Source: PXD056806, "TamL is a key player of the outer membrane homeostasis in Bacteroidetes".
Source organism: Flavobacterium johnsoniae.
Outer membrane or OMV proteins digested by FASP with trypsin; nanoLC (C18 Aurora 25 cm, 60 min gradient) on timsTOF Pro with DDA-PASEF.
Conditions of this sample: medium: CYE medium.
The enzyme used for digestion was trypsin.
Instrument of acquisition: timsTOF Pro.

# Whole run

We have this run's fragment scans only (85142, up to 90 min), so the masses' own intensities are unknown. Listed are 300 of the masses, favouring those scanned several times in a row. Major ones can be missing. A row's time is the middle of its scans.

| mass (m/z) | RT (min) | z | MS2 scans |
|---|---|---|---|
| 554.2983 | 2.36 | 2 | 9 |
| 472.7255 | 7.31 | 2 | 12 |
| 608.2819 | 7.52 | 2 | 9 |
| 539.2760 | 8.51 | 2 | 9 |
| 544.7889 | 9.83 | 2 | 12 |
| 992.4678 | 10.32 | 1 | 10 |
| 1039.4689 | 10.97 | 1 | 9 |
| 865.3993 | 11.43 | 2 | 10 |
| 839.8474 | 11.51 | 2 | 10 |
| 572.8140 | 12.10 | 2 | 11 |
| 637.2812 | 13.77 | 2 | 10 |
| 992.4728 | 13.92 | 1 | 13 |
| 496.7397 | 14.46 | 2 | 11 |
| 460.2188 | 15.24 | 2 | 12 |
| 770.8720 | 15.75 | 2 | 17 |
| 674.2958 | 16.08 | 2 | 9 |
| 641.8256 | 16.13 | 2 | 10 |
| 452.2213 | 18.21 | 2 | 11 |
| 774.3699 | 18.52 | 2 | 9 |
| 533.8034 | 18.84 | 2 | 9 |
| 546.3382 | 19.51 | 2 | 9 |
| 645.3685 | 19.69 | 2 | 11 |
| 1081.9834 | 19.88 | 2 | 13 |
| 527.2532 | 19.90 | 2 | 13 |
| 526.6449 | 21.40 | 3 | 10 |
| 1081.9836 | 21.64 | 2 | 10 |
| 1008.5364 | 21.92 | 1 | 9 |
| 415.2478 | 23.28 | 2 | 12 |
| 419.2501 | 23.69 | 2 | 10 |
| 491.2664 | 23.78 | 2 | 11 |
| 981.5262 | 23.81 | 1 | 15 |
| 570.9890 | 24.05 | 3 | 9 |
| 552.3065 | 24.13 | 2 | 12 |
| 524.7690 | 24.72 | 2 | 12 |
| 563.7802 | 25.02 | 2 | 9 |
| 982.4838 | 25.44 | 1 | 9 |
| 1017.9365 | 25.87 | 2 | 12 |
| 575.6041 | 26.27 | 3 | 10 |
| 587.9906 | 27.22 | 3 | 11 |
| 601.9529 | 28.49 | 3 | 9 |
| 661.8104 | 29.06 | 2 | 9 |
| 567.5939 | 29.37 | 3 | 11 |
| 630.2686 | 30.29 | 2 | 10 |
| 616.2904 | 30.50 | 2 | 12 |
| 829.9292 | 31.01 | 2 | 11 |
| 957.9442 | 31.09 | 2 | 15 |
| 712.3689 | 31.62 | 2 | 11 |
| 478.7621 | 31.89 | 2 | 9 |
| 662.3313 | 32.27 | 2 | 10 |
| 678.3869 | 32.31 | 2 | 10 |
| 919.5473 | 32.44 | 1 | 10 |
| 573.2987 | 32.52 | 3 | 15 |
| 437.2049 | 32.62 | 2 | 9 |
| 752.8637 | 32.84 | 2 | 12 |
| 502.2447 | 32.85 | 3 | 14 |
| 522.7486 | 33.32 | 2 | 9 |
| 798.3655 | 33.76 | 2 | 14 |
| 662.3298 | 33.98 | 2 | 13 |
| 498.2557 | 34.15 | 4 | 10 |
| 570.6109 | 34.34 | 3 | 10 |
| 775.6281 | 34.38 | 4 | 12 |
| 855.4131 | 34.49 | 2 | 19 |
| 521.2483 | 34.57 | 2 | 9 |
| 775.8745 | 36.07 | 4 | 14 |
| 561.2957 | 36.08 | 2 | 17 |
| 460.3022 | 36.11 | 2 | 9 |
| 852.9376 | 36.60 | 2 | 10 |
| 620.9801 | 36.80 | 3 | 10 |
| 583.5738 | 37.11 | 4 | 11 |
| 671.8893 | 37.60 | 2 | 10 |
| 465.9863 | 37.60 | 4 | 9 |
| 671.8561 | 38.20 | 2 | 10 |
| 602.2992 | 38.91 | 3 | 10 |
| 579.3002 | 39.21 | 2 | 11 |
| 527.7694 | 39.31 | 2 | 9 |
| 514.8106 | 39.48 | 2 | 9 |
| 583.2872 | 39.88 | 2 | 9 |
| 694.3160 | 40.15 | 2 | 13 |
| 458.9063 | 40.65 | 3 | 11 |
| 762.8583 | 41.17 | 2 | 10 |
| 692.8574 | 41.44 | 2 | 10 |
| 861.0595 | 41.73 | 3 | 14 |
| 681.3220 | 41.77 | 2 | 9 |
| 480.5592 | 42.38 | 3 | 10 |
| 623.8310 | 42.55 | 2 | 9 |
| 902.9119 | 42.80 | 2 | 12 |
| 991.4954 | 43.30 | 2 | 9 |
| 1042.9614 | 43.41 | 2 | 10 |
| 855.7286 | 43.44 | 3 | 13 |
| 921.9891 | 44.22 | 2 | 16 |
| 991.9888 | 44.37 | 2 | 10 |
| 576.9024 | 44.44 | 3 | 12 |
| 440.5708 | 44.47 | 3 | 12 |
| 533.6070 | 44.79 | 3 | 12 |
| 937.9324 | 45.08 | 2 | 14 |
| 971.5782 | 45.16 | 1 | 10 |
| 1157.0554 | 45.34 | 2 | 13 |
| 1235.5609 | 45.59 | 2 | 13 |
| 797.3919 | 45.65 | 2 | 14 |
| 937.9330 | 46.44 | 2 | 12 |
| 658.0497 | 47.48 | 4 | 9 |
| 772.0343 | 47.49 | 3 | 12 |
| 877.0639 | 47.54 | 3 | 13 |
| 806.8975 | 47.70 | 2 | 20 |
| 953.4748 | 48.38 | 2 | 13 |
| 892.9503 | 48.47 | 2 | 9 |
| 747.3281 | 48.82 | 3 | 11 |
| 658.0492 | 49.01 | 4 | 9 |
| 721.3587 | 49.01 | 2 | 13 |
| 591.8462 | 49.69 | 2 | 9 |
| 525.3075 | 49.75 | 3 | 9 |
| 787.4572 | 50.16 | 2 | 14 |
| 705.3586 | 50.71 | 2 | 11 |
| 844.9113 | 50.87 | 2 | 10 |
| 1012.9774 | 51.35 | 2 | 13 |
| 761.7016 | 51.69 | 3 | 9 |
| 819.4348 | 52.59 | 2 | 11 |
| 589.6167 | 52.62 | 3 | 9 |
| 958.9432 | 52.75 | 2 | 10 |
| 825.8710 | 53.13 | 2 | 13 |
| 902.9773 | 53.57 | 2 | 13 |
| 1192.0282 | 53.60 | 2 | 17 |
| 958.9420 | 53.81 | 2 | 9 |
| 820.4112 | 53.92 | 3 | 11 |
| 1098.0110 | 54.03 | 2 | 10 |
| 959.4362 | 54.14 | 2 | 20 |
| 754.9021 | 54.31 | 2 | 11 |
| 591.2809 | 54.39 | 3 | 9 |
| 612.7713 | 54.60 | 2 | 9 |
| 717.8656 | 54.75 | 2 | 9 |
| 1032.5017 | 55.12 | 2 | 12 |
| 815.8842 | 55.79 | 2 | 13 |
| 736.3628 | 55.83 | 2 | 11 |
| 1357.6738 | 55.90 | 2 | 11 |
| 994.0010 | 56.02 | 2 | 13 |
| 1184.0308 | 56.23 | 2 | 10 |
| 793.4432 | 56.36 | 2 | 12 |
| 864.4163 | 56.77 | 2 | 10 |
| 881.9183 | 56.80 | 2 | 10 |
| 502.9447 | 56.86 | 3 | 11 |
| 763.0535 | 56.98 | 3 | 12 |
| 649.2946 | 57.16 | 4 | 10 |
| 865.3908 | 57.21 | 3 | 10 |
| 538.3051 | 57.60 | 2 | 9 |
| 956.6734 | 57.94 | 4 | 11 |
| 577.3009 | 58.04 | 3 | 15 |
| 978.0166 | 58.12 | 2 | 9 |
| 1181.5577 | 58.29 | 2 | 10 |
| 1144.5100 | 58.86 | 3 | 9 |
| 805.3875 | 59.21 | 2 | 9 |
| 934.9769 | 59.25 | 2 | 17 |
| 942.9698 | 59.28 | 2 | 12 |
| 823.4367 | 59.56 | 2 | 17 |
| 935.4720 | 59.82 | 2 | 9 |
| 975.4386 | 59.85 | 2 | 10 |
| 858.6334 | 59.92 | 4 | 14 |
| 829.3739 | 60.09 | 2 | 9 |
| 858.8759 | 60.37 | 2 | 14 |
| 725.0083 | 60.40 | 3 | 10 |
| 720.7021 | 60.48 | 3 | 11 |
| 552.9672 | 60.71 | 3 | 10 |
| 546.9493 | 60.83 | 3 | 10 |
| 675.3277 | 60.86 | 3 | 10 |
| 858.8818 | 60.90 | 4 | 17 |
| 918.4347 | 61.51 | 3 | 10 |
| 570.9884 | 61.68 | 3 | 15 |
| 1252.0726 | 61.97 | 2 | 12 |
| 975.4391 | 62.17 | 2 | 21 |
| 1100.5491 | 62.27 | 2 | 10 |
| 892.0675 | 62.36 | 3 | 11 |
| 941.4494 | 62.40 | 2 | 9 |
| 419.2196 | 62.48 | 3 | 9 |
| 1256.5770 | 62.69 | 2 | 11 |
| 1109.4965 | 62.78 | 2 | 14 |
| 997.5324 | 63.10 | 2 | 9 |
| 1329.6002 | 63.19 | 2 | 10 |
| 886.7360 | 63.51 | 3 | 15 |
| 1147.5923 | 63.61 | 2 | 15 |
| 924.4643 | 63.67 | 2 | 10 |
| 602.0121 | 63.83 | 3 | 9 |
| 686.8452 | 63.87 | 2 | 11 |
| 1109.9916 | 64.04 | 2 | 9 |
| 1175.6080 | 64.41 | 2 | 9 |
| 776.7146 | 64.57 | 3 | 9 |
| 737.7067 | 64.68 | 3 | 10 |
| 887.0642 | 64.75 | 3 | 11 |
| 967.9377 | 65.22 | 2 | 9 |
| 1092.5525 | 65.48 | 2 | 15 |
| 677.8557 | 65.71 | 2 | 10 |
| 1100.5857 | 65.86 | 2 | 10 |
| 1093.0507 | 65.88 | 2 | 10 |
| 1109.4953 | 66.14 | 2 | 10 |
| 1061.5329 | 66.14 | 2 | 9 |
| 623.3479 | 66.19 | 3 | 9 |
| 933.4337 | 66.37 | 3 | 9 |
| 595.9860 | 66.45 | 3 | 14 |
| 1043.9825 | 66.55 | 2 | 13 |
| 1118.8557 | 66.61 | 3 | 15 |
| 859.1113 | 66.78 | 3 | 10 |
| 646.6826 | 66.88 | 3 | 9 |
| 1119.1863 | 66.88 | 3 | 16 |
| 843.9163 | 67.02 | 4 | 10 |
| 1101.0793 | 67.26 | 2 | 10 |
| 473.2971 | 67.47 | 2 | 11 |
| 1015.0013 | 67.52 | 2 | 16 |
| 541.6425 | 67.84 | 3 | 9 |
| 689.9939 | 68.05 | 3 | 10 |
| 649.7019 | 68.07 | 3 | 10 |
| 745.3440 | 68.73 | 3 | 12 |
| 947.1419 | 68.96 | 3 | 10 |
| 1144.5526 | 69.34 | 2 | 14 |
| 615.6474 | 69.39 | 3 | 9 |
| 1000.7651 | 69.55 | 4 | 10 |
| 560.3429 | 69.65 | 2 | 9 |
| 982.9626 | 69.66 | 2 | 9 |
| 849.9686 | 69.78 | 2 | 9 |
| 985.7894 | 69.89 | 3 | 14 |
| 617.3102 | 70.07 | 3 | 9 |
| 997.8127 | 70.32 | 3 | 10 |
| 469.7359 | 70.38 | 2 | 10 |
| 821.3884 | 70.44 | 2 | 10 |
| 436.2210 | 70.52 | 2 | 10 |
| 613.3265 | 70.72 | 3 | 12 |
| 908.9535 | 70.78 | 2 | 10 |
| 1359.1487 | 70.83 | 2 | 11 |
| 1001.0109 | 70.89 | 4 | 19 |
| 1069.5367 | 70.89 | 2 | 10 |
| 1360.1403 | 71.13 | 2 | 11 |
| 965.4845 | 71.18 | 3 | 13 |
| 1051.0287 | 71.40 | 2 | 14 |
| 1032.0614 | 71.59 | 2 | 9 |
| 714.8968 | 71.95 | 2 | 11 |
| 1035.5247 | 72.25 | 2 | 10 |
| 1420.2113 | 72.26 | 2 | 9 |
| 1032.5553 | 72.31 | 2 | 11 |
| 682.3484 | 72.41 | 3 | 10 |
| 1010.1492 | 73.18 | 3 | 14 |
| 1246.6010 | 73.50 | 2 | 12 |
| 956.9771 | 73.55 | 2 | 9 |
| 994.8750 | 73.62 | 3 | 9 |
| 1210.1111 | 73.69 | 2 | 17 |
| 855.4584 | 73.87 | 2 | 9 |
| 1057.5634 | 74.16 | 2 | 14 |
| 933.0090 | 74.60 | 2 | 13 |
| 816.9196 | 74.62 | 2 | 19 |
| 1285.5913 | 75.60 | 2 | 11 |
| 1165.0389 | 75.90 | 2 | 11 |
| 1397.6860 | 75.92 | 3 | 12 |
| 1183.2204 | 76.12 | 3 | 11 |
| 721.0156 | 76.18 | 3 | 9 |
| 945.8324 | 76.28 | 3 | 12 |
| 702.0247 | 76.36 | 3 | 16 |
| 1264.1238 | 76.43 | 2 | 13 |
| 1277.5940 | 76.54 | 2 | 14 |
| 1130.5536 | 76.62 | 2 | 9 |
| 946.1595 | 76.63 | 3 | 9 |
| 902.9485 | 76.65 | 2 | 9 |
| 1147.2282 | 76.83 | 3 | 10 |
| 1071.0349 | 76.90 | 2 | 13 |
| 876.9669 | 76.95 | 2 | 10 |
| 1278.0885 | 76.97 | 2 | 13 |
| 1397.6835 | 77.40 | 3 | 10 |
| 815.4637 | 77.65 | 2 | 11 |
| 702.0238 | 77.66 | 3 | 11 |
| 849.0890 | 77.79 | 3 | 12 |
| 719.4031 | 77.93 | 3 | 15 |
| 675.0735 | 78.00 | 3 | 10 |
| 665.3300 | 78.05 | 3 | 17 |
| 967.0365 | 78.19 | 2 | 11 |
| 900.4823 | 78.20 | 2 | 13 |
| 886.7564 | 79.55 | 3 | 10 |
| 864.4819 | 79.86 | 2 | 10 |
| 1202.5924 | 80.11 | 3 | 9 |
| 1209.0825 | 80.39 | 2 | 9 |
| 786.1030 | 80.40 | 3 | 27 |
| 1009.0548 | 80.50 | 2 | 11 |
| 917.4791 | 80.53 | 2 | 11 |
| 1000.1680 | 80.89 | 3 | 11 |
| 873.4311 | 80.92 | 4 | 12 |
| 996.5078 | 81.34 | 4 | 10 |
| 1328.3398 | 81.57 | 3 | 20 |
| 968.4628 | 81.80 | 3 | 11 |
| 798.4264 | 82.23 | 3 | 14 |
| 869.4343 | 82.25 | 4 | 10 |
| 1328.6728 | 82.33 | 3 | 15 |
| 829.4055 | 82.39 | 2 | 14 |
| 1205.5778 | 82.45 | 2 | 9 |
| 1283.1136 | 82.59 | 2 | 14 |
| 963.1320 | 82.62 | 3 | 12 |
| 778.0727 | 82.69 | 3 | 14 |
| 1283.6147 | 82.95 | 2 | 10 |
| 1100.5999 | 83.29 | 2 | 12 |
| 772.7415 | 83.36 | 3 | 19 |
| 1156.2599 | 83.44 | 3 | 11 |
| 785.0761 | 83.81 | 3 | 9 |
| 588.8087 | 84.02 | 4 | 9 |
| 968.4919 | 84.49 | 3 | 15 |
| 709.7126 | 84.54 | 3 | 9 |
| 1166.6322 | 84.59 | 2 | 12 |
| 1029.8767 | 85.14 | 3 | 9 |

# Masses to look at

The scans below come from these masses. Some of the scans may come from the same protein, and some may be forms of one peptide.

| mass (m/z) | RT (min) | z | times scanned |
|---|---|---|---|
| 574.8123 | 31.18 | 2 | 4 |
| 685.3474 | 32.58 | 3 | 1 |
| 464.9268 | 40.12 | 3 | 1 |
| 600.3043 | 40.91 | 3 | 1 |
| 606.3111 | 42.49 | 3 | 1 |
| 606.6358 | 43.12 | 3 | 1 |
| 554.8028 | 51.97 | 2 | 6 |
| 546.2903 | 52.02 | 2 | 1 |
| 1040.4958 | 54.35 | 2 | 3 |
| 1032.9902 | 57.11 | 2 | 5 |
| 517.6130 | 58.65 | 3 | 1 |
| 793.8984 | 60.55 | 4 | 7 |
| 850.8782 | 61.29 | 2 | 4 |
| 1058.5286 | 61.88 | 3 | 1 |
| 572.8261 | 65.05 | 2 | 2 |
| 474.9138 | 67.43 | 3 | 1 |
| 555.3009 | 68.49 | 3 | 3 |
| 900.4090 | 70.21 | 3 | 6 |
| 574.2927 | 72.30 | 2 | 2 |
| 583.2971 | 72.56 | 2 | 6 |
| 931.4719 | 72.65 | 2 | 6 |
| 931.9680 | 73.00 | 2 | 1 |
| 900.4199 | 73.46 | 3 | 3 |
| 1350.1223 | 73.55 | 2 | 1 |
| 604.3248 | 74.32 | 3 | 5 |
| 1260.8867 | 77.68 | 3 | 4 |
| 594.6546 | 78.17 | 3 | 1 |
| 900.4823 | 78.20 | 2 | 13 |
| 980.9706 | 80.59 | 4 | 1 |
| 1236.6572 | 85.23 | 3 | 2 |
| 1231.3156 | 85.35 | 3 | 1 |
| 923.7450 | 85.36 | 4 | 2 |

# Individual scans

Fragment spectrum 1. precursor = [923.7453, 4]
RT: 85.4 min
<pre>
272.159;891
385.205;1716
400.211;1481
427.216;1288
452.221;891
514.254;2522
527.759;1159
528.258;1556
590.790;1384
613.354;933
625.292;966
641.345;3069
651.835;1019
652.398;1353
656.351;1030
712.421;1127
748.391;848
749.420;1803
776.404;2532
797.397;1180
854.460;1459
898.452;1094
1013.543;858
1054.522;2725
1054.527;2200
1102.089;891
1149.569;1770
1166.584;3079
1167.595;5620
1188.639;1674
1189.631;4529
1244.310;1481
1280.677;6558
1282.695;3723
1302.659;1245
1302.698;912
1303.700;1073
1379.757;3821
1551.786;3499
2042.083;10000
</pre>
Best hit: GAGTINGSDAPLILVDGVPTDLSLINPNDIATMSVLK [high, 90%]
Protein: SusC-like TonB-dependent receptor (Fjoh_4814, A5FAF5)
Assignments: int(GTI) 272.159, int(LVDG) 385.205, int(PTDL) 427.216, b6+ 514.254, y12++ 651.835, y7+ 749.420, b12+ 1054.522, b13-H2O+ 1149.569, b13+ 1167.595, y11+ 1188.639, b14+ 1280.677, y12+ 1302.659, b15+ 1379.757, b17+ 1551.786, y19+ 2042.083

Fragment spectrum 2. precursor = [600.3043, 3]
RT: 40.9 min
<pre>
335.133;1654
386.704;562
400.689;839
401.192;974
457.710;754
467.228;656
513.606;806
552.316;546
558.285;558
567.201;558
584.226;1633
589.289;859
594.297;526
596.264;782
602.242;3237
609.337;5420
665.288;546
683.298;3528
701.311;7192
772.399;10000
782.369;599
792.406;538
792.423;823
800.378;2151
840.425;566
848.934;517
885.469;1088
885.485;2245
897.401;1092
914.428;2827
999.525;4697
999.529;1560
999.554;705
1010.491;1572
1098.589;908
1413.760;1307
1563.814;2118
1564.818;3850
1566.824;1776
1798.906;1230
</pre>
Best hit: SESTT[Dehydrated]NVVNIYGNYKK [very low, 10%] or SEST[Dehydrated]TNVVNIYGNYKK [very low, 10%] or SES[Dehydrated]TTNVVNIYGNYKK [very low, 5%] or S[Dehydrated]ESTTNVVNIYGNYKK [very low, 5%]
Localization is not certain.
Protein: SusC-like TonB-dependent receptor (Fjoh_4814, A5FAF5), if the peptide is right
Assignments (first sequence): int(YGN) 335.133, y6++ 386.704, y4+ 552.316, parent-H2O+++ 594.297, b6+ 602.242, y5+ 609.337, b7-H2O+ 683.298, b7+ 701.311, y6+ 772.399, b8-H2O+ 782.369, b8+ 800.378, y7+ 885.485, b9-NH3+ 897.401, b9+ 914.428, y8+ 999.525, y9+ 1098.589, y14-H2O+ 1564.818, parent+ 1798.906

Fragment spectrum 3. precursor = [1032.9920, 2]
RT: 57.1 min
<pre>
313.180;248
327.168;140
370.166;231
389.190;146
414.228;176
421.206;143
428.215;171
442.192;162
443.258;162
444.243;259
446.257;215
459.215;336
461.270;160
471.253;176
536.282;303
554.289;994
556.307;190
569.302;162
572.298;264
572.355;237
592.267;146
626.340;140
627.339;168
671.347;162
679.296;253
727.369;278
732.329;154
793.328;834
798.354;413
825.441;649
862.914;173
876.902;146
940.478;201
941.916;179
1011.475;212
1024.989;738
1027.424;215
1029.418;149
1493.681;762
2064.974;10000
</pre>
Best hit: ALQGTTPGVNVSFNSGNMN[Deamidated]R [very low, 30%] or ALQGTTPGVNVSFNSGN[Deamidated]MNR [very low, 30%] or ALQGTTPGVNVSFN[Deamidated]SGNMNR [very low, 25%]
Localization is not certain.
Protein: SusC-like TonB-dependent receptor (Fjoh_4814, A5FAF5)
Assignments (first sequence): a5+ 443.258, b5+ 471.253, b6-H2O+ 554.289, b6+ 572.298, y6+ 679.296, y7+ 793.328, b9+ 825.441, y17++ 876.902, y9+ 1027.424, y14+ 1493.681, parent+ 2064.974

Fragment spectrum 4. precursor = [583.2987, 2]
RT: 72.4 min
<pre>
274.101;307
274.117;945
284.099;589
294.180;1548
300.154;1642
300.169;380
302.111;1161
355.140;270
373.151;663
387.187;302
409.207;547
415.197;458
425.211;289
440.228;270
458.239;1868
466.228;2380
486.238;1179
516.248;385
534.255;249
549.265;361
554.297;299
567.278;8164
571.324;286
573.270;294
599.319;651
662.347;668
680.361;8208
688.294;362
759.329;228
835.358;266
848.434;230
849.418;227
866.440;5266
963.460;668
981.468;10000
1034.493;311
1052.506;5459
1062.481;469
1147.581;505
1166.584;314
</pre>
Best hit: LADWLTGDFK [very high, 99%]
Protein: SusC-like TonB-dependent receptor (Fjoh_4814, A5FAF5)
Assignments: int(TGD) 274.101, int(DW-CO) 274.117, y2+ 294.180, b3+ 300.154, int(WL) 300.169, int(DW) 302.111, int(ADW) 373.151, int(LTGD) 387.187, y3+ 409.207, int(DWL) 415.197, y7-NH3++ 425.211, a4+ 458.239, y4+ 466.228, b4+ 486.238, int(DWLT) 516.248, y5-H2O+ 549.265, y5+ 567.278, a5+ 571.324, b5+ 599.319, y6-H2O+ 662.347, y6+ 680.361, y7-H2O+ 848.434, y7-NH3+ 849.418, y7+ 866.440, y8-H2O+ 963.460, y8+ 981.468, y9-H2O+ 1034.493, y9+ 1052.506

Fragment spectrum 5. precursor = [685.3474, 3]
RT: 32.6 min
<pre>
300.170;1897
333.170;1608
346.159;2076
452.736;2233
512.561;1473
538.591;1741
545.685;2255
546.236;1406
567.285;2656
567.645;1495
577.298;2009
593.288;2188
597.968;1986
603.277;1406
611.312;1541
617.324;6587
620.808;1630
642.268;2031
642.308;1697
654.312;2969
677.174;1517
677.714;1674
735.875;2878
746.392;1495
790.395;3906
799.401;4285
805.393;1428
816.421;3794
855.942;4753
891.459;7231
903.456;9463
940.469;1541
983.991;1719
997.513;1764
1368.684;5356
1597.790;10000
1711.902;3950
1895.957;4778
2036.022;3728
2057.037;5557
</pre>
Best hit: ASNALQTTHNLSAQGNLGEK [high, 90%]
Protein: SusC-like TonB-dependent receptor (Fjoh_4814, A5FAF5)
Assignments: b6-H2O+ 567.285, y6+ 617.324, y15-H2O++ 790.395, y15++ 799.401, y8+ 816.421, y16++ 855.942, y17++ 891.459, y9+ 903.456, y13+ 1368.684, y15+ 1597.790, y18+ 1895.957

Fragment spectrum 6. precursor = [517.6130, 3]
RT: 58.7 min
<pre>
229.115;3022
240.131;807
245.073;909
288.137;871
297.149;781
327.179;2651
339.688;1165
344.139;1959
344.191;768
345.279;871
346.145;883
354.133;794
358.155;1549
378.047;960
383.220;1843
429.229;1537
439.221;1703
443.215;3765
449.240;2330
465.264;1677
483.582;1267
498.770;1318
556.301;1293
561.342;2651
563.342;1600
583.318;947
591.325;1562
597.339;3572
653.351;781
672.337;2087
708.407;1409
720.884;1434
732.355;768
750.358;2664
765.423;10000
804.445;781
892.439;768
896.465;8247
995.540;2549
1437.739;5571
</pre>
Best hit: LDEVVVMGFASQKK [very high, 99%]
Protein: SusC-like TonB-dependent receptor (Fjoh_4814, A5FAF5)
Assignments: b2+ 229.115, int(VMG) 288.137, int(SQK) 344.191, b3+ 358.155, y7++ 383.220, b4-H2O+ 439.221, int(DEVV) 443.215, b5+ 556.301, y5+ 561.342, y11++ 597.339, y12-NH3++ 653.351, y6+ 708.407, y7+ 765.423, y8+ 896.465, y9+ 995.540, y13+ 1437.739

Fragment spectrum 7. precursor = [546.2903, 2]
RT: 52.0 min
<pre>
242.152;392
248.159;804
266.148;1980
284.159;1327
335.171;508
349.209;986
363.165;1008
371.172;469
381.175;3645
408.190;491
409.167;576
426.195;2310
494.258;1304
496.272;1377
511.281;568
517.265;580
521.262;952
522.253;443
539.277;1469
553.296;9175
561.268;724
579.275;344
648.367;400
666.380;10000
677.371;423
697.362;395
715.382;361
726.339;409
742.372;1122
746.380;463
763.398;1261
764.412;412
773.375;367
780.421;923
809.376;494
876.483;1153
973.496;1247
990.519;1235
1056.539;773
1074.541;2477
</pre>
Best hit: TNIN[Ammonia-loss]LGFTTK [moderate, 65%] or TN[Ammonia-loss]INLGFTTK [very low, 10%]
Localization is not certain.
Protein: SusC-like TonB-dependent receptor (Fjoh_4814, A5FAF5), if the peptide is right
Assignments (first sequence): y2+ 248.159, y3+ 349.209, b4-H2O+ 408.190, b4-NH3+ 409.167, b4+ 426.195, y4+ 496.272, a5+ 511.281, b5-H2O+ 521.262, b5-NH3+ 522.253, b5+ 539.277, y5+ 553.296, b6-NH3+ 579.275, y6-H2O+ 648.367, y6+ 666.380, b7-NH3+ 726.339, y7-NH3+ 746.380, y7+ 763.398, y8+ 876.483, y9-NH3+ 973.496, y9+ 990.519

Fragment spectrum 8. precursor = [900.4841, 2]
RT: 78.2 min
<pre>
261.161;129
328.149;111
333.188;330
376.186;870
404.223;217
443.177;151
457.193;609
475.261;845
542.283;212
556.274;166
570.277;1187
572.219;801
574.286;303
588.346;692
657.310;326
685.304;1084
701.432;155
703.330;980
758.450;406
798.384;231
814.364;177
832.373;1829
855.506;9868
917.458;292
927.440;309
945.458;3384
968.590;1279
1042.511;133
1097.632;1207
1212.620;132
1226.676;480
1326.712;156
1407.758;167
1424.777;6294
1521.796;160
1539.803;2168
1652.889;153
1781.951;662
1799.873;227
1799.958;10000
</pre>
Best hit: FLDPTEEIPGLIAAGTR [very high, 99%]
Protein: SusC-like TonB-dependent receptor (Fjoh_4814, A5FAF5)
Assignments: b2+ 261.161, int(PTE) 328.149, y3+ 333.188, b3+ 376.186, y4+ 404.223, int(DPTE) 443.177, int(PTEE) 457.193, y5+ 475.261, b5-H2O+ 556.274, int(PTEEI) 570.277, b5+ 574.286, y6+ 588.346, y7+ 701.432, b6+ 703.330, y8+ 758.450, b7-H2O+ 814.364, b7+ 832.373, y9+ 855.506, a8+ 917.458, b8-H2O+ 927.440, b8+ 945.458, y10+ 968.590, b9+ 1042.511, y11+ 1097.632, b11+ 1212.620, y12+ 1226.676, y14-NH3+ 1407.758, y14+ 1424.777, y15-H2O+ 1521.796, y15+ 1539.803, y16+ 1652.889, parent+ 1799.958

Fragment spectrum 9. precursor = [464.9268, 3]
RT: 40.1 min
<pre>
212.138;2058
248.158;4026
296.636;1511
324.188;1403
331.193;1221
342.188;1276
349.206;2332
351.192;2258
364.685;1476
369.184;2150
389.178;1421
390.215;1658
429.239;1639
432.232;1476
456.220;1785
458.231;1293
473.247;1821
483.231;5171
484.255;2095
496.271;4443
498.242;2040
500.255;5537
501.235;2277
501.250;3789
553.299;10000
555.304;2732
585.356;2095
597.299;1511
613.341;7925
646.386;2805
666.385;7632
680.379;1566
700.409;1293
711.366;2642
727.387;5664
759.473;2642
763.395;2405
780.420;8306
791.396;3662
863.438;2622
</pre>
Best hit: QRTNINLGFTTK [very high, 99%]
Protein: SusC-like TonB-dependent receptor (Fjoh_4814, A5FAF5)
Assignments: y2+ 248.158, y3-H2O+ 331.193, y3+ 349.206, b3-NH3+ 369.184, b4-NH3+ 483.231, y4+ 496.271, b4+ 500.255, y5+ 553.299, b5+ 613.341, y6+ 666.385, b6+ 727.387, y7-NH3+ 763.395, y7+ 780.420

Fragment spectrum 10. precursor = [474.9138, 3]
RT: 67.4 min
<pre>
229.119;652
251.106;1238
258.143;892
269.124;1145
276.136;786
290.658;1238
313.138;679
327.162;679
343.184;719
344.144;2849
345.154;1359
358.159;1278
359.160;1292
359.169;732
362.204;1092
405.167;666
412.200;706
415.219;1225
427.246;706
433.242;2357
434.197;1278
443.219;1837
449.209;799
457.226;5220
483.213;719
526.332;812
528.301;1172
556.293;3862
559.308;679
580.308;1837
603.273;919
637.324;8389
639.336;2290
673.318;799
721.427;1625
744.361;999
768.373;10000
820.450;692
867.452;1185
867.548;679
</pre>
Against scan 6, the neutral mass is about 128.10 Da lighter. Shared peaks include that scan's b2+, b3+ and b5+. Moved by the same mass: that scan's y5+ to 433.242 (y4+ here), y6+ to 580.308 (y5+ here), y7+ to 637.324 (y6+ here), y8+ to 768.373 (y7+ here), y9+ to 867.452 (y8+ here).
Best hit: LDEVVVMGFASQK [very high, 99%]
Protein: SusC-like TonB-dependent receptor (Fjoh_4814, A5FAF5)
Assignments: b2+ 229.119, y2-NH3+ 258.143, int(GFA) 276.136, y5++ 290.658, int(DEV) 344.144, b3+ 358.159, y3+ 362.204, y4+ 433.242, b4+ 457.226, a5+ 528.301, b5+ 556.293, y5+ 580.308, y6+ 637.324, y7+ 768.373, y8+ 867.452

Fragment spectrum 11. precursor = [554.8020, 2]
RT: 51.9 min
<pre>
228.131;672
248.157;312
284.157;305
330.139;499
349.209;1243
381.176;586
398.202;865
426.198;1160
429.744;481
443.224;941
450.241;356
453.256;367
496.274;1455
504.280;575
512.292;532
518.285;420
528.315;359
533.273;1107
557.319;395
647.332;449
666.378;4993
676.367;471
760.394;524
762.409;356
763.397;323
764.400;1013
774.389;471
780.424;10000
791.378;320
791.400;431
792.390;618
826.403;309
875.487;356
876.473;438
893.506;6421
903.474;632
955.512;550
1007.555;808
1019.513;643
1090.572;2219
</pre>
Relative to scan 9, this peptide measures about 284.17 Da lighter. Recurring here: that scan's y2+, y3+, y4+, y6+ and y7+. Shifted by that mass: that scan's b6+ to 443.224 (b4+ here).
Best hit: TNINLGFTTK [very high, 98%]
Protein: SusC-like TonB-dependent receptor (Fjoh_4814, A5FAF5)
Assignments: y2+ 248.157, y3+ 349.209, b4-NH3+ 426.198, b4+ 443.224, y4+ 496.274, y9++ 504.280, y6+ 666.378, b7+ 760.394, y7-H2O+ 762.409, y7-NH3+ 763.397, y7+ 780.424, y8-H2O+ 875.487, y8-NH3+ 876.473, y8+ 893.506, y9+ 1007.555

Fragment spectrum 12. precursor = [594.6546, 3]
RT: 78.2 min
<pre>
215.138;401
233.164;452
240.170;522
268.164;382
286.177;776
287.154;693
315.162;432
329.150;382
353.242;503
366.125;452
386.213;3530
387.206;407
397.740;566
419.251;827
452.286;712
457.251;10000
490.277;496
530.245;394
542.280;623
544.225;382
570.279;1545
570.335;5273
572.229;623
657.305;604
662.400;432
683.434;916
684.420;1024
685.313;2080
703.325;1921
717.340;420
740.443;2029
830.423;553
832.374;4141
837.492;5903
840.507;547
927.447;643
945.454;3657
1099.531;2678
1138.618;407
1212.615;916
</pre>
Compared with scan 8, this peptide measures about 18.01 Da lighter. Shared peaks include scan 8's b6+, b7+, b8+ and b11+. Moved by the same mass: scan 8's y4+ to 386.213, y5+ to 457.251, y6+ to 570.335, y8+ to 740.443, y9+ to 837.492.
Best hit: FLDPTEEIPGLIAAGT[Dehydrated]R [high, 85%]
Protein: SusC-like TonB-dependent receptor (Fjoh_4814, A5FAF5)
Assignments: a2+ 233.164, int(IPG) 268.164, y4+ 386.213, y9++ 419.251, int(PGLIA) 452.286, y5+ 457.251, int(PTEEI) 570.279, y6+ 570.335, b6-H2O+ 685.313, b6+ 703.325, y8+ 740.443, b7+ 832.374, y9+ 837.492, b8-H2O+ 927.447, b8+ 945.454, b10+ 1099.531, b11+ 1212.615

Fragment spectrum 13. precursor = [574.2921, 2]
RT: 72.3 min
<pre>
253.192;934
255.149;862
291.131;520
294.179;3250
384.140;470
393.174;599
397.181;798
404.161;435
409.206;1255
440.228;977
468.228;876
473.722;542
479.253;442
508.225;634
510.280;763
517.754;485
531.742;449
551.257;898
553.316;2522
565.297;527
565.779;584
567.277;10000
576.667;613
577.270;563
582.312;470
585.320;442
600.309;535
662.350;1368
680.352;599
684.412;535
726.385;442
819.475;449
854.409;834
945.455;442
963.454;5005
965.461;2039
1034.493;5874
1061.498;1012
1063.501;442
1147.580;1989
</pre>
Against scan 4, the neutral mass is about 18.01 Da lighter. Recurring here: scan 4's y2+, y3+, y5+ and y6+. Shifted by that mass: scan 4's b4+ to 468.228, y8+ to 963.454, y9+ to 1034.493.
Best hit: LAD[Dehydrated]WLTGDFK [high, 85%]
Protein: SusC-like TonB-dependent receptor (Fjoh_4814, A5FAF5)
Assignments: y2+ 294.179, y3+ 409.206, a4+ 440.228, b4+ 468.228, y8-NH3++ 473.722, y9++ 517.754, parent-H2O++ 565.297, parent-NH3++ 565.779, y5+ 567.277, y6-H2O+ 662.350, y6+ 680.352, b8+ 854.409, y8-H2O+ 945.455, y8+ 963.454, y9+ 1034.493, parent+ 1147.580

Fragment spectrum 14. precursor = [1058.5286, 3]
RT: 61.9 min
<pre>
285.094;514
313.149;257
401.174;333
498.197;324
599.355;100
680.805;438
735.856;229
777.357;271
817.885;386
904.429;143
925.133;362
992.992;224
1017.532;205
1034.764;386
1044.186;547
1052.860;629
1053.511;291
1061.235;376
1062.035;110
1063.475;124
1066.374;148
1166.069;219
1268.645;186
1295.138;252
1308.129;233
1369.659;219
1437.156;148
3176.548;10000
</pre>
Best hit: VWDANKELYASNALQTTHNLSAQGN[Deamidated]LGEK [very low, 30%] or VWDANKELYASNALQTTHNLSAQ[Deamidated]GNLGEK [very low, 25%]
Localization is not certain.
Protein: SusC-like TonB-dependent receptor (Fjoh_4814, A5FAF5), if the peptide is right
Assignments (first sequence): b3+ 401.174, y14++ 735.856, y9+ 904.429, y22++ 1166.069, y13+ 1369.659

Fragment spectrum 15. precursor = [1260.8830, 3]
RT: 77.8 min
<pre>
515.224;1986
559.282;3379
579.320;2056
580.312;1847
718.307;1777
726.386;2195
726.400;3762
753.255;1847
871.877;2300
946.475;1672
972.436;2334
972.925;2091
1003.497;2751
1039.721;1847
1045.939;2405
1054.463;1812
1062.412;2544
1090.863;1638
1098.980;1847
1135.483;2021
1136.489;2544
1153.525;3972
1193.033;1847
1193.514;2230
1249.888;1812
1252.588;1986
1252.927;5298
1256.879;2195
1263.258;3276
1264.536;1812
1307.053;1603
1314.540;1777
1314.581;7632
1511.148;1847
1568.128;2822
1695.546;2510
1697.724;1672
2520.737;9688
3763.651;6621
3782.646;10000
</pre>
Best hit: VMTINSTYDQPFNYYGGSGTDDTSYGGYFGYALR [high, 90%]
Protein: SusC-like TonB-dependent receptor (Fjoh_4814, A5FAF5)
Assignments: b5+ 559.282, y5+ 579.320, y6+ 726.400, y16++ 871.877, y8+ 946.475, y19++ 972.436, y9+ 1003.497, y21++ 1135.483, b10-NH3+ 1136.489, b10+ 1153.525, y24++ 1314.581

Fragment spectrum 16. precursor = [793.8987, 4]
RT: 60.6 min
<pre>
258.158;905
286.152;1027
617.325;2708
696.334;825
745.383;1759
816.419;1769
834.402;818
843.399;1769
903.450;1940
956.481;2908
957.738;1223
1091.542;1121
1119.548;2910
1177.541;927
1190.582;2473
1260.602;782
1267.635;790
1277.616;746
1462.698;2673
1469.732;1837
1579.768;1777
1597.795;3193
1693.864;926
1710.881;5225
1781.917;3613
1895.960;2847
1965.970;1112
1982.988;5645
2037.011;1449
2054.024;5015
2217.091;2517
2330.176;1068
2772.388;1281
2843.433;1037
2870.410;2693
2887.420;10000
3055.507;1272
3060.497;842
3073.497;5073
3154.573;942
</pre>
Against scan 5, the neutral mass is about 1118.55 Da heavier. The peaks in common include that scan's y6+, y8+, y9+, y15+ and y18+.
Best hit: VWDANKELYASNALQTTHNLSAQGNLGEK [very high, 99%]
Protein: SusC-like TonB-dependent receptor (Fjoh_4814, A5FAF5)
Assignments: a2+ 258.158, b2+ 286.152, y6+ 617.325, b12++ 696.334, y7+ 745.383, y8+ 816.419, b7+ 843.399, y9+ 903.450, b8+ 956.481, b9+ 1119.548, b10+ 1190.582, y12+ 1267.635, b11+ 1277.616, b13+ 1462.698, y14+ 1469.732, y15-H2O+ 1579.768, y15+ 1597.795, y16-NH3+ 1693.864, y16+ 1710.881, y17+ 1781.917, y18+ 1895.960, y19-NH3+ 1965.970, y19+ 1982.988, y20-NH3+ 2037.011, y20+ 2054.024, y21+ 2217.091, y22+ 2330.176, y26+ 2772.388, y27-NH3+ 2870.410, y27+ 2887.420, y28-H2O+ 3055.507, y28+ 3073.497

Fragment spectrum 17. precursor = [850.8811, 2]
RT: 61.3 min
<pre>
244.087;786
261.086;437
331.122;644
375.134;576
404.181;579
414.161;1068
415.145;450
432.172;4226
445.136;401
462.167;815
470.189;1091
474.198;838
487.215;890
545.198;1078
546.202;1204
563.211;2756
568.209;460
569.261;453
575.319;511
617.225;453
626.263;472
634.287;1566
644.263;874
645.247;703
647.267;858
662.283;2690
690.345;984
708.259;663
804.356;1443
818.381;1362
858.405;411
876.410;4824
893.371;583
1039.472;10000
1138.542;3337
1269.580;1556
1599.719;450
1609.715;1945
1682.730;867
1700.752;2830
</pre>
Best hit: TSNEMVYGEDWEIK [very high, 99%]
Protein: SusC-like TonB-dependent receptor (Fjoh_4814, A5FAF5)
Assignments: int(SNE) 331.122, int(NEM) 375.134, b4-H2O+ 414.161, b4-NH3+ 415.145, b4+ 432.172, int(SNEM) 462.167, int(NEMV) 474.198, b5-H2O+ 545.198, b5+ 563.211, y4+ 575.319, a6+ 634.287, b6+ 662.283, y5+ 690.345, y7-H2O+ 858.405, y7+ 876.410, y8+ 1039.472, y9+ 1138.542, y10+ 1269.580, parent+ 1700.752

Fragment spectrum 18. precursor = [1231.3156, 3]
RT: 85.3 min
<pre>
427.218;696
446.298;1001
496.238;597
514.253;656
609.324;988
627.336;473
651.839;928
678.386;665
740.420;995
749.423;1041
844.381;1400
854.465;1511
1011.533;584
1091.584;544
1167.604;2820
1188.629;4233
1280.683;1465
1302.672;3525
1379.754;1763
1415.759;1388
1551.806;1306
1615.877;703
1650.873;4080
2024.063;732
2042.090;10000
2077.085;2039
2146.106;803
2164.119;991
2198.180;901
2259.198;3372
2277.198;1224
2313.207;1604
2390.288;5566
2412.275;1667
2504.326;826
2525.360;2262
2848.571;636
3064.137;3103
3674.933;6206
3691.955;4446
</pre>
The same neutral mass as scan 1, at another charge and at about the same time. The peaks in common include that scan's b14+, b15+, b17+, y7+, y11+, y12+, y12++ and y19+.
Best hit: GAGTINGSDAPLILVDGVPTDLSLINPNDIATMSVLK [high, 90%]
Protein: SusC-like TonB-dependent receptor (Fjoh_4814, A5FAF5)
Assignments: int(PTDL) 427.218, y4+ 446.298, int(PTDLS) 514.253, int(PTDLSL) 627.336, y12++ 651.839, y6+ 678.386, y7+ 749.423, b10+ 844.381, y10+ 1091.584, b13+ 1167.604, y11+ 1188.629, b14+ 1280.683, y12+ 1302.672, b15+ 1379.754, y13+ 1415.759, b17+ 1551.806, y15+ 1615.877, b18+ 1650.873, y19-H2O+ 2024.063, y19+ 2042.090, b22+ 2077.085, b23-H2O+ 2146.106, b23+ 2164.119, y21+ 2198.180, b24-H2O+ 2259.198, b24+ 2277.198, y22+ 2313.207, b25+ 2390.288, y23+ 2412.275, b26+ 2504.326, y24+ 2525.360, y27+ 2848.571, parent+ 3691.955

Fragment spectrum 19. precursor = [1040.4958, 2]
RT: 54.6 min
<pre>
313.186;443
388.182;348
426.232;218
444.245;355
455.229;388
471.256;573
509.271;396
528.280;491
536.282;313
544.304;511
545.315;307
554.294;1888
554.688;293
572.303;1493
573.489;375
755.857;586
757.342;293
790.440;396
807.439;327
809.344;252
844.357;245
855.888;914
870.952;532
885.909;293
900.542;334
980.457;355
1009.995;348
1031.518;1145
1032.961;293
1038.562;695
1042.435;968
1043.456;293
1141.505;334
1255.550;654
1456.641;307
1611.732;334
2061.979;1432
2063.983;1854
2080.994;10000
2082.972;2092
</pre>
Best hit: ALQGTTPGVNVSFNSGNM[Oxidation]NR [high, 90%]
Protein: SusC-like TonB-dependent receptor (Fjoh_4814, A5FAF5)
Assignments: b3+ 313.186, int(QGTT) 388.182, b5+ 471.256, b6-H2O+ 554.294, b6+ 572.303, b9-H2O+ 807.439, y16++ 855.888, b11+ 1038.562, y9+ 1042.435, y10+ 1141.505, y11+ 1255.550

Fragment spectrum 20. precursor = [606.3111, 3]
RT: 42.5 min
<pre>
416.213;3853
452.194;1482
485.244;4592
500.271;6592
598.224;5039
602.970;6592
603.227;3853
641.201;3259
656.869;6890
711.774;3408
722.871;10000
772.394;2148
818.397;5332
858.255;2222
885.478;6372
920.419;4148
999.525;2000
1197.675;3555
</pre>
Best hit: SESTTNVVNIYGNYKK [high, 90%]
Protein: SusC-like TonB-dependent receptor (Fjoh_4814, A5FAF5)
Assignments: int(TTNV) 416.213, y8++ 500.271, b6-NH3+ 603.227, y6+ 772.394, b8+ 818.397, y7+ 885.478, y8+ 999.525, y10+ 1197.675

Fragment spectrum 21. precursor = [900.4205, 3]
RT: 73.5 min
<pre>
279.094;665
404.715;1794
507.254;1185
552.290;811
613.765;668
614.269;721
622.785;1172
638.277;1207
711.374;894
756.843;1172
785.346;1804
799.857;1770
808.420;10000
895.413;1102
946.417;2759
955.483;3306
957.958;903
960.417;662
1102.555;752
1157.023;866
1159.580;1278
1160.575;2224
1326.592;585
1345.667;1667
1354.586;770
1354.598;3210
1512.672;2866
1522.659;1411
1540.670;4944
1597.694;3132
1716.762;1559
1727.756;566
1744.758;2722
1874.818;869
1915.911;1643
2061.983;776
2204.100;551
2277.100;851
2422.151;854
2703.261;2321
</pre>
Best hit: YDGSSKFPTNEQWGFFPSASVGYK [high, 90%]
Protein: SusC-like TonB-dependent receptor (Fjoh_4814, A5FAF5)
Assignments: b2+ 279.094, y8++ 404.715, b11++ 613.765, b11++ isotope 614.269, b6+ 638.277, y7+ 711.374, b7+ 785.346, y8+ 808.420, b16++ 946.417, y9+ 955.483, y17++ 957.958, y10+ 1102.555, y11+ 1159.580, a12+ 1326.592, y12+ 1345.667, b12+ 1354.586, a13+ 1512.672, b13-H2O+ 1522.659, b13+ 1540.670, b14+ 1597.694, a15+ 1716.762, b15+ 1744.758, b16-NH3+ 1874.818, y18+ 2061.983, y20+ 2277.100

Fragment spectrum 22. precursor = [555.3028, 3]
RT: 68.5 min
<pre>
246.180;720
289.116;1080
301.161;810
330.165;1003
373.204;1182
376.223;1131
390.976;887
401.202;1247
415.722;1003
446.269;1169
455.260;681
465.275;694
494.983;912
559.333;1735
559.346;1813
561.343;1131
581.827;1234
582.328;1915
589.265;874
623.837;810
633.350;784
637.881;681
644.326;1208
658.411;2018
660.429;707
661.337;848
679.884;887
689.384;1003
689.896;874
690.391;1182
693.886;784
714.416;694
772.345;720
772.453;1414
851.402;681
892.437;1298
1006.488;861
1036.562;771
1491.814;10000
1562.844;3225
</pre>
Best hit: TADITKDFNVIAEVK [very high, 99%]
Protein: SusC-like TonB-dependent receptor (Fjoh_4814, A5FAF5)
Assignments: y2+ 246.180, int(DIT) 330.165, b4+ 401.202, y4+ 446.269, y5+ 559.346, y10++ 581.827, y11-NH3++ 623.837, y6+ 658.411, y12-H2O++ 679.884, y7+ 772.453, b8+ 892.437, b9+ 1006.488, y13+ 1491.814, y14+ 1562.844

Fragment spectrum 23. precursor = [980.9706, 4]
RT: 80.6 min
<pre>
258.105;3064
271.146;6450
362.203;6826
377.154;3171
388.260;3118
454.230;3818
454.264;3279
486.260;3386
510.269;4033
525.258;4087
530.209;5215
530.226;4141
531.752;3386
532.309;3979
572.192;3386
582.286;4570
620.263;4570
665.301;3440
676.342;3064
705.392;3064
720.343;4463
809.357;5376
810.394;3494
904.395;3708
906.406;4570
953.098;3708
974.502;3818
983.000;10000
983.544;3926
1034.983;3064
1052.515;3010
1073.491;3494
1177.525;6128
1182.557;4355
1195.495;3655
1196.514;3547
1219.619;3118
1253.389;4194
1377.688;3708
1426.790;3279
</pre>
Best hit: FLAWDSWSAMPYDATTIQTATPATLEAGNDYVAQSK [low, 60%]
Protein: SusC-like TonB-dependent receptor (Fjoh_4814, A5FAF5), if the peptide is right
Assignments: y3+ 362.203, y5+ 532.309, b6+ 720.343, y7+ 810.394, b7+ 906.406, y19++ 983.000, y10+ 1052.515, b10-H2O+ 1177.525, y13-H2O+ 1377.688

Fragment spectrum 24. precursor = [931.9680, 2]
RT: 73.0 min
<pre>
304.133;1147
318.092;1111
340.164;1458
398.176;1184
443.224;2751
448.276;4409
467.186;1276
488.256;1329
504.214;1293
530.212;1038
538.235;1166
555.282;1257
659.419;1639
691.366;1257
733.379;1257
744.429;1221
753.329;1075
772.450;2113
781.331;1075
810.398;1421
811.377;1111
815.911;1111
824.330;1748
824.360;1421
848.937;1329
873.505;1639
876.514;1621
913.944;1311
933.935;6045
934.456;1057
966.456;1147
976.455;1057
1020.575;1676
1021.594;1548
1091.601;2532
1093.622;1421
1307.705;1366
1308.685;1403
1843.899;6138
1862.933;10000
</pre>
Best hit: FSYSANTAFTNPISTLK at M+1 [moderate, 80%] or FSYSAN[Deamidated]TAFTNPISTLK [very low, 5%]
The 1 Da shift has two readings: isotope or deamidation.
Protein: SusC-like TonB-dependent receptor (Fjoh_4814, A5FAF5)
Assignments (first sequence): b3+ 398.176, y4+ 448.276, b4-H2O+ 467.186, b5-H2O+ 538.235, b7-H2O+ 753.329, y7+ 772.450, b8-H2O+ 824.360, y16-H2O++ 848.937, y8+ 873.505, y9+ 1020.575, y10+ 1091.601

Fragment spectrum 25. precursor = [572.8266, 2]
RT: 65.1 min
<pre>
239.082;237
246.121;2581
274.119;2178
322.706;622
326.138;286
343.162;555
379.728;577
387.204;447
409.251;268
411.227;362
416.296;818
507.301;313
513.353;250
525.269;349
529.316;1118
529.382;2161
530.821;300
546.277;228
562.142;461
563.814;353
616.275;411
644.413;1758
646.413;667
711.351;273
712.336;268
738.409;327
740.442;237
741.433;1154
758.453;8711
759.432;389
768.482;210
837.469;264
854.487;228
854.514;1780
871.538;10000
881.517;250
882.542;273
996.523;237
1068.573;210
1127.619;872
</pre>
Best hit: SWLNDLKLR [very high, 99%]
Protein: SusC-like TonB-dependent receptor (Fjoh_4814, A5FAF5)
Assignments: a2+ 246.121, b2+ 274.119, y5++ 322.706, int(LND) 343.162, y6++ 379.728, b3+ 387.204, y3+ 416.296, y8++ 529.316, y4+ 529.382, parent-H2O++ 563.814, b5+ 616.275, y5+ 644.413, b6-H2O+ 711.351, b6-NH3+ 712.336, y6-H2O+ 740.442, y6-NH3+ 741.433, y6+ 758.453, y7-NH3+ 854.514, y7+ 871.538

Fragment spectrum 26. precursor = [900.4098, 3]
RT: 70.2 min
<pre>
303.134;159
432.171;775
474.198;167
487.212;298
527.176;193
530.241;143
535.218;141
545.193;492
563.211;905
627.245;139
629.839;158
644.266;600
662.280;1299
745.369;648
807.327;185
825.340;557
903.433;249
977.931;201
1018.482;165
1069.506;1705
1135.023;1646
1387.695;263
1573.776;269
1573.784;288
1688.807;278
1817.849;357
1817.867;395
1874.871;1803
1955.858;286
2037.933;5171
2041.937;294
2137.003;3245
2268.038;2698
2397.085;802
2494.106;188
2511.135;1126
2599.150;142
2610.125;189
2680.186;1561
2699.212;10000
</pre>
Compared with scan 17, the neutral mass is about 998.46 Da heavier. The peaks in common include scan 17's b4+, b5+ and b6+. Shifted by that mass: that scan's y4+ to 1573.776 (y12+ here), y5+ to 1688.807 (y13+ here), y7+ to 1874.871 (y15+ here), y8+ to 2037.933 (y16+ here), y9+ to 2137.003 (y17+ here).
Best hit: TSNEMVYGEDWEIKNGTPYFYR [very high, 99%]
Protein: SusC-like TonB-dependent receptor (Fjoh_4814, A5FAF5)
Assignments: b3+ 303.134, b4+ 432.171, int(NEMV) 474.198, a5+ 535.218, b5-H2O+ 545.193, b5+ 563.211, y10++ 629.839, b6-H2O+ 644.266, b6+ 662.280, y5+ 745.369, b7-H2O+ 807.327, b7+ 825.340, y7+ 903.433, b17++ 977.931, y11+ 1387.695, y12+ 1573.776, y13+ 1688.807, y14+ 1817.849, y15+ 1874.871, y16+ 2037.933, y17+ 2137.003, y18+ 2268.038, y19+ 2397.085, y20-NH3+ 2494.106, y20+ 2511.135, parent+ 2699.212

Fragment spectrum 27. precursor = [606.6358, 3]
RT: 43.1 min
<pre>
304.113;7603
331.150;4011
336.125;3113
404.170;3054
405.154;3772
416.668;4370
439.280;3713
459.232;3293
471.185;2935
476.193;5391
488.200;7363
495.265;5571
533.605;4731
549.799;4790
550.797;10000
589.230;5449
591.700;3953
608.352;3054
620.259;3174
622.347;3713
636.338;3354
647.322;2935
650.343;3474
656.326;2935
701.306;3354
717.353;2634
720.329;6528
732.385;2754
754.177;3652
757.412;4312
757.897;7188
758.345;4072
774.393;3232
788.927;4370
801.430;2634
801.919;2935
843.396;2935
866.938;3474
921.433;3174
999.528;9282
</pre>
Best hit: SESTTN[Deamidated]VVNIYGNYKK [very low, 35%]
Protein: SusC-like TonB-dependent receptor (Fjoh_4814, A5FAF5), if the peptide is right
Assignments: b3+ 304.113, b4+ 405.154, b5-H2O+ 488.200, y9++ 549.799, y13++ 757.897, y8+ 999.528

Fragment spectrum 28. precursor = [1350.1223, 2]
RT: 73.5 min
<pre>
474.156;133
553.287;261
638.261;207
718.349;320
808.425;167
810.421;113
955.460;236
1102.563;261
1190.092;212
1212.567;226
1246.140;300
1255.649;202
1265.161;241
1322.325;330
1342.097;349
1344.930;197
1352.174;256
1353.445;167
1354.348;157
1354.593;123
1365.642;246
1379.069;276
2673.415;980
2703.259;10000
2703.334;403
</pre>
The same neutral mass as scan 21, in a different charge state and at about the same time. Recurring here: scan 21's b12+, y8+ and y10+.
Best hit: YDGSSKFPTNEQWGFFPSASVGYK [low, 60%]
Protein: SusC-like TonB-dependent receptor (Fjoh_4814, A5FAF5), if the peptide is right
Assignments: y5+ 553.287, y8+ 808.425, y10+ 1102.563, b12+ 1354.593

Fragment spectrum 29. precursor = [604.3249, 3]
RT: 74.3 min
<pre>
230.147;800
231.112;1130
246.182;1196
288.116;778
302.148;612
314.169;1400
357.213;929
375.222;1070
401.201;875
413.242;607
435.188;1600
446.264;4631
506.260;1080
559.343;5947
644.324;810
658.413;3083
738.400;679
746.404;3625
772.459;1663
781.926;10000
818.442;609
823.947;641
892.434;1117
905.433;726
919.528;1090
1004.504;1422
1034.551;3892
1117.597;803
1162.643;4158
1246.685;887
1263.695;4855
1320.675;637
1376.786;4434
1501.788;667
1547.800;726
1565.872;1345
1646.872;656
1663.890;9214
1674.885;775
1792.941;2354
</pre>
Against scan 22, the neutral mass is about 147.07 Da heavier. Recurring here: that scan's y2+, y4+, y5+, y6+ and y7+.
Best hit: FTADITKDFNVIAEVK [very high, 99%]
Protein: SusC-like TonB-dependent receptor (Fjoh_4814, A5FAF5)
Assignments: b2-H2O+ 231.112, y2+ 246.182, int(TAD) 288.116, b3-H2O+ 302.148, int(IAE) 314.169, y3-H2O+ 357.213, y3+ 375.222, int(TADI) 401.201, int(VIAE) 413.242, b4+ 435.188, y4+ 446.264, y5+ 559.343, y6+ 658.413, y13++ 746.404, y7+ 772.459, y14++ 781.926, y15-NH3++ 823.947, b8+ 892.434, y8+ 919.528, y9+ 1034.551, y10+ 1162.643, y11-NH3+ 1246.685, y11+ 1263.695, y12+ 1376.786, b14-H2O+ 1547.800, b15-H2O+ 1646.872, y15+ 1663.890

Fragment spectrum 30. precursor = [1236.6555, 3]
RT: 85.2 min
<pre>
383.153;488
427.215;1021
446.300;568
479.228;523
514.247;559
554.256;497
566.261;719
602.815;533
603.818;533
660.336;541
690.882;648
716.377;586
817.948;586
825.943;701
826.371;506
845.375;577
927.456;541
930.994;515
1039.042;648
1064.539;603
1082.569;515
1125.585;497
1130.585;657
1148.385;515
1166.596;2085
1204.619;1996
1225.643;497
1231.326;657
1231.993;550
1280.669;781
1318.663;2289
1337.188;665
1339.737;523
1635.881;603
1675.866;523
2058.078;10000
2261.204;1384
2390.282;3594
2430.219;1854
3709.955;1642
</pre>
Against scan 1, the neutral mass is about 15.99 Da heavier. Shared peaks include that scan's b14+. Moved by the same mass: scan 1's y11+ to 1204.619, y12+ to 1318.663, y19+ to 2058.078.
Best hit: GAGTINGSDAPLILVDGVPTDLSLINPNDIATM[Oxidation]SVLK [low, 60%]
Protein: SusC-like TonB-dependent receptor (Fjoh_4814, A5FAF5), if the peptide is right
Assignments: int(PTDL) 427.215, y4+ 446.300, int(PTDLS) 514.247, b7-NH3+ 554.256, y11++ 602.815, y13++ 716.377, b10-H2O+ 826.371, y11+ 1204.619, b14+ 1280.669, y12+ 1318.663, y19+ 2058.078, b25+ 2390.282

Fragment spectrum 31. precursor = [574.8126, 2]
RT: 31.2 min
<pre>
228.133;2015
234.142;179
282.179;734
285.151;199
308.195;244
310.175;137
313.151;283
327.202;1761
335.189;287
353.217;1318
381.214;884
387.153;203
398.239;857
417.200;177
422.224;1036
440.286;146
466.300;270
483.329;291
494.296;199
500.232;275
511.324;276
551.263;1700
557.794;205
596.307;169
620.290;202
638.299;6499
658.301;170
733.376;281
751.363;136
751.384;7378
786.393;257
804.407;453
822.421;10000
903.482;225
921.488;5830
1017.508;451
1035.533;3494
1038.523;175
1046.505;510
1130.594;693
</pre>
Best hit: INVALSESTSK [very high, 99%]
Protein: SusC-like TonB-dependent receptor (Fjoh_4814, A5FAF5)
Assignments: b2+ 228.133, y2+ 234.142, b3-NH3+ 310.175, b3+ 327.202, y3+ 335.189, b4-NH3+ 381.214, b4+ 398.239, int(LSES) 417.200, y4+ 422.224, a5+ 483.329, b5-NH3+ 494.296, b5+ 511.324, y5+ 551.263, y6-H2O+ 620.290, y6+ 638.299, y7-H2O+ 733.376, y7+ 751.384, y8-H2O+ 804.407, y8+ 822.421, y9-H2O+ 903.482, y9+ 921.488, y10+ 1035.533

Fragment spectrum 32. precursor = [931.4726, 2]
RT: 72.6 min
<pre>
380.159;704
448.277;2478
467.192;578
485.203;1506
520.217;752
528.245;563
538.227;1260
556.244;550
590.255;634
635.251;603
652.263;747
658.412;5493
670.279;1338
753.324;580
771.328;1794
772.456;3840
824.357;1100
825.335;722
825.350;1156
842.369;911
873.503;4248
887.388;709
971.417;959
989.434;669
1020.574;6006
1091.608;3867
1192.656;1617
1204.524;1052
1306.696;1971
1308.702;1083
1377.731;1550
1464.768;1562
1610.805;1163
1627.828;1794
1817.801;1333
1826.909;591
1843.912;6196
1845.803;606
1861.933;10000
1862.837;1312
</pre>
Best hit: FSYSANTAFTNPISTLK [very high, 99%]
Protein: SusC-like TonB-dependent receptor (Fjoh_4814, A5FAF5)
Assignments: b3-H2O+ 380.159, y4+ 448.277, b4-H2O+ 467.192, b4+ 485.203, a5+ 528.245, b5-H2O+ 538.227, b5+ 556.244, y6+ 658.412, b6+ 670.279, b7-H2O+ 753.324, b7+ 771.328, y7+ 772.456, b8-H2O+ 824.357, b8-NH3+ 825.335, b8+ 842.369, y8+ 873.503, b9-H2O+ 971.417, b9+ 989.434, y9+ 1020.574, y10+ 1091.608, y11+ 1192.656, b11+ 1204.524, y12+ 1306.696, y13+ 1377.731, y14+ 1464.768, y15-NH3+ 1610.805, y15+ 1627.828, parent+ 1861.933

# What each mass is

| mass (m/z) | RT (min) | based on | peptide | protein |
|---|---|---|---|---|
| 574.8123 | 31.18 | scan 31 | INVALSESTSK | SusC-like TonB-dependent receptor (A5FAF5) |
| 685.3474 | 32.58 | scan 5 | ASNALQTTHNLSAQGNLGEK | SusC-like TonB-dependent receptor (A5FAF5) |
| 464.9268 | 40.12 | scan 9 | QRTNINLGFTTK | SusC-like TonB-dependent receptor (A5FAF5) |
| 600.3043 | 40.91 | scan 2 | SESTT[Dehydrated]NVVNIYGNYKK (only a guess) | SusC-like TonB-dependent receptor (A5FAF5), if the peptide is right |
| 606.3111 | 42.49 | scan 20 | SESTTNVVNIYGNYKK | SusC-like TonB-dependent receptor (A5FAF5) |
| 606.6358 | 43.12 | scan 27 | SESTTN[Deamidated]VVNIYGNYKK (only a guess) | SusC-like TonB-dependent receptor (A5FAF5), if the peptide is right |
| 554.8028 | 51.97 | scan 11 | TNINLGFTTK | SusC-like TonB-dependent receptor (A5FAF5) |
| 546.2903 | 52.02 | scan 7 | TNIN[Ammonia-loss]LGFTTK (uncertain) | SusC-like TonB-dependent receptor (A5FAF5), if the peptide is right |
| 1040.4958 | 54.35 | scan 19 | ALQGTTPGVNVSFNSGNM[Oxidation]NR | SusC-like TonB-dependent receptor (A5FAF5) |
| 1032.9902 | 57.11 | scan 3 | ALQGTTPGVNVSFNSGNMN[Deamidated]R (site uncertain) | SusC-like TonB-dependent receptor (A5FAF5) |
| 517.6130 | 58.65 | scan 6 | LDEVVVMGFASQKK | SusC-like TonB-dependent receptor (A5FAF5) |
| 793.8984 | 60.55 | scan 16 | VWDANKELYASNALQTTHNLSAQGNLGEK | SusC-like TonB-dependent receptor (A5FAF5) |
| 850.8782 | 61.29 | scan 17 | TSNEMVYGEDWEIK | SusC-like TonB-dependent receptor (A5FAF5) |
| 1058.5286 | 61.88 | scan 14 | VWDANKELYASNALQTTHNLSAQGN[Deamidated]LGEK (only a guess) | SusC-like TonB-dependent receptor (A5FAF5), if the peptide is right |
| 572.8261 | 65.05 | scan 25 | SWLNDLKLR | SusC-like TonB-dependent receptor (A5FAF5) |
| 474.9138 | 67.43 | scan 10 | LDEVVVMGFASQK | SusC-like TonB-dependent receptor (A5FAF5) |
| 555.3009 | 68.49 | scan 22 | TADITKDFNVIAEVK | SusC-like TonB-dependent receptor (A5FAF5) |
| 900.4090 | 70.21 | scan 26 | TSNEMVYGEDWEIKNGTPYFYR | SusC-like TonB-dependent receptor (A5FAF5) |
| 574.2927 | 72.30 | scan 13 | LAD[Dehydrated]WLTGDFK | SusC-like TonB-dependent receptor (A5FAF5) |
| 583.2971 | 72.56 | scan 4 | LADWLTGDFK | SusC-like TonB-dependent receptor (A5FAF5) |
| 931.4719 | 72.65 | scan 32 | FSYSANTAFTNPISTLK | SusC-like TonB-dependent receptor (A5FAF5) |
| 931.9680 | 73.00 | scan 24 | FSYSANTAFTNPISTLK at M+1 (uncertain) | SusC-like TonB-dependent receptor (A5FAF5) |
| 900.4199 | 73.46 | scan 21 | YDGSSKFPTNEQWGFFPSASVGYK | SusC-like TonB-dependent receptor (A5FAF5) |
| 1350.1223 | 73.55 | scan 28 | YDGSSKFPTNEQWGFFPSASVGYK (uncertain) | SusC-like TonB-dependent receptor (A5FAF5), if the peptide is right |
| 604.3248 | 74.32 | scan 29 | FTADITKDFNVIAEVK | SusC-like TonB-dependent receptor (A5FAF5) |
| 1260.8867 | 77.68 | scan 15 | VMTINSTYDQPFNYYGGSGTDDTSYGGYFGYALR | SusC-like TonB-dependent receptor (A5FAF5) |
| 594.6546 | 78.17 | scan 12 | FLDPTEEIPGLIAAGT[Dehydrated]R | SusC-like TonB-dependent receptor (A5FAF5) |
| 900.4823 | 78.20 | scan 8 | FLDPTEEIPGLIAAGTR | SusC-like TonB-dependent receptor (A5FAF5) |
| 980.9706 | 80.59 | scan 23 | FLAWDSWSAMPYDATTIQTATPATLEAGNDYVAQSK (uncertain) | SusC-like TonB-dependent receptor (A5FAF5), if the peptide is right |
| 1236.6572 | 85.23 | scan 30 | GAGTINGSDAPLILVDGVPTDLSLINPNDIATM[Oxidation]SVLK (uncertain) | SusC-like TonB-dependent receptor (A5FAF5), if the peptide is right |
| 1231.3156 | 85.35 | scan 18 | GAGTINGSDAPLILVDGVPTDLSLINPNDIATMSVLK | SusC-like TonB-dependent receptor (A5FAF5) |
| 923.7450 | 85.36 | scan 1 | GAGTINGSDAPLILVDGVPTDLSLINPNDIATMSVLK | SusC-like TonB-dependent receptor (A5FAF5) |

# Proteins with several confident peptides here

- Scans 1, 3, 4, 5, 6, 8, 9, 10, 11, 12, 13, 15, 16, 17, 18, 19, 20, 21, 22, 24, 25, 26, 29, 31 and 32: 20 peptides of SusC-like TonB-dependent receptor (Fjoh_4814, A5FAF5). These scans cover residues 89-113, 140-159, 167-203, 236-269, 301-351, 375-430, 472-487, 538-553, 640-663 and 675-683 of its 1095 residues. Scans 2, 7, 14, 23, 27, 28 and 30 may belong here too.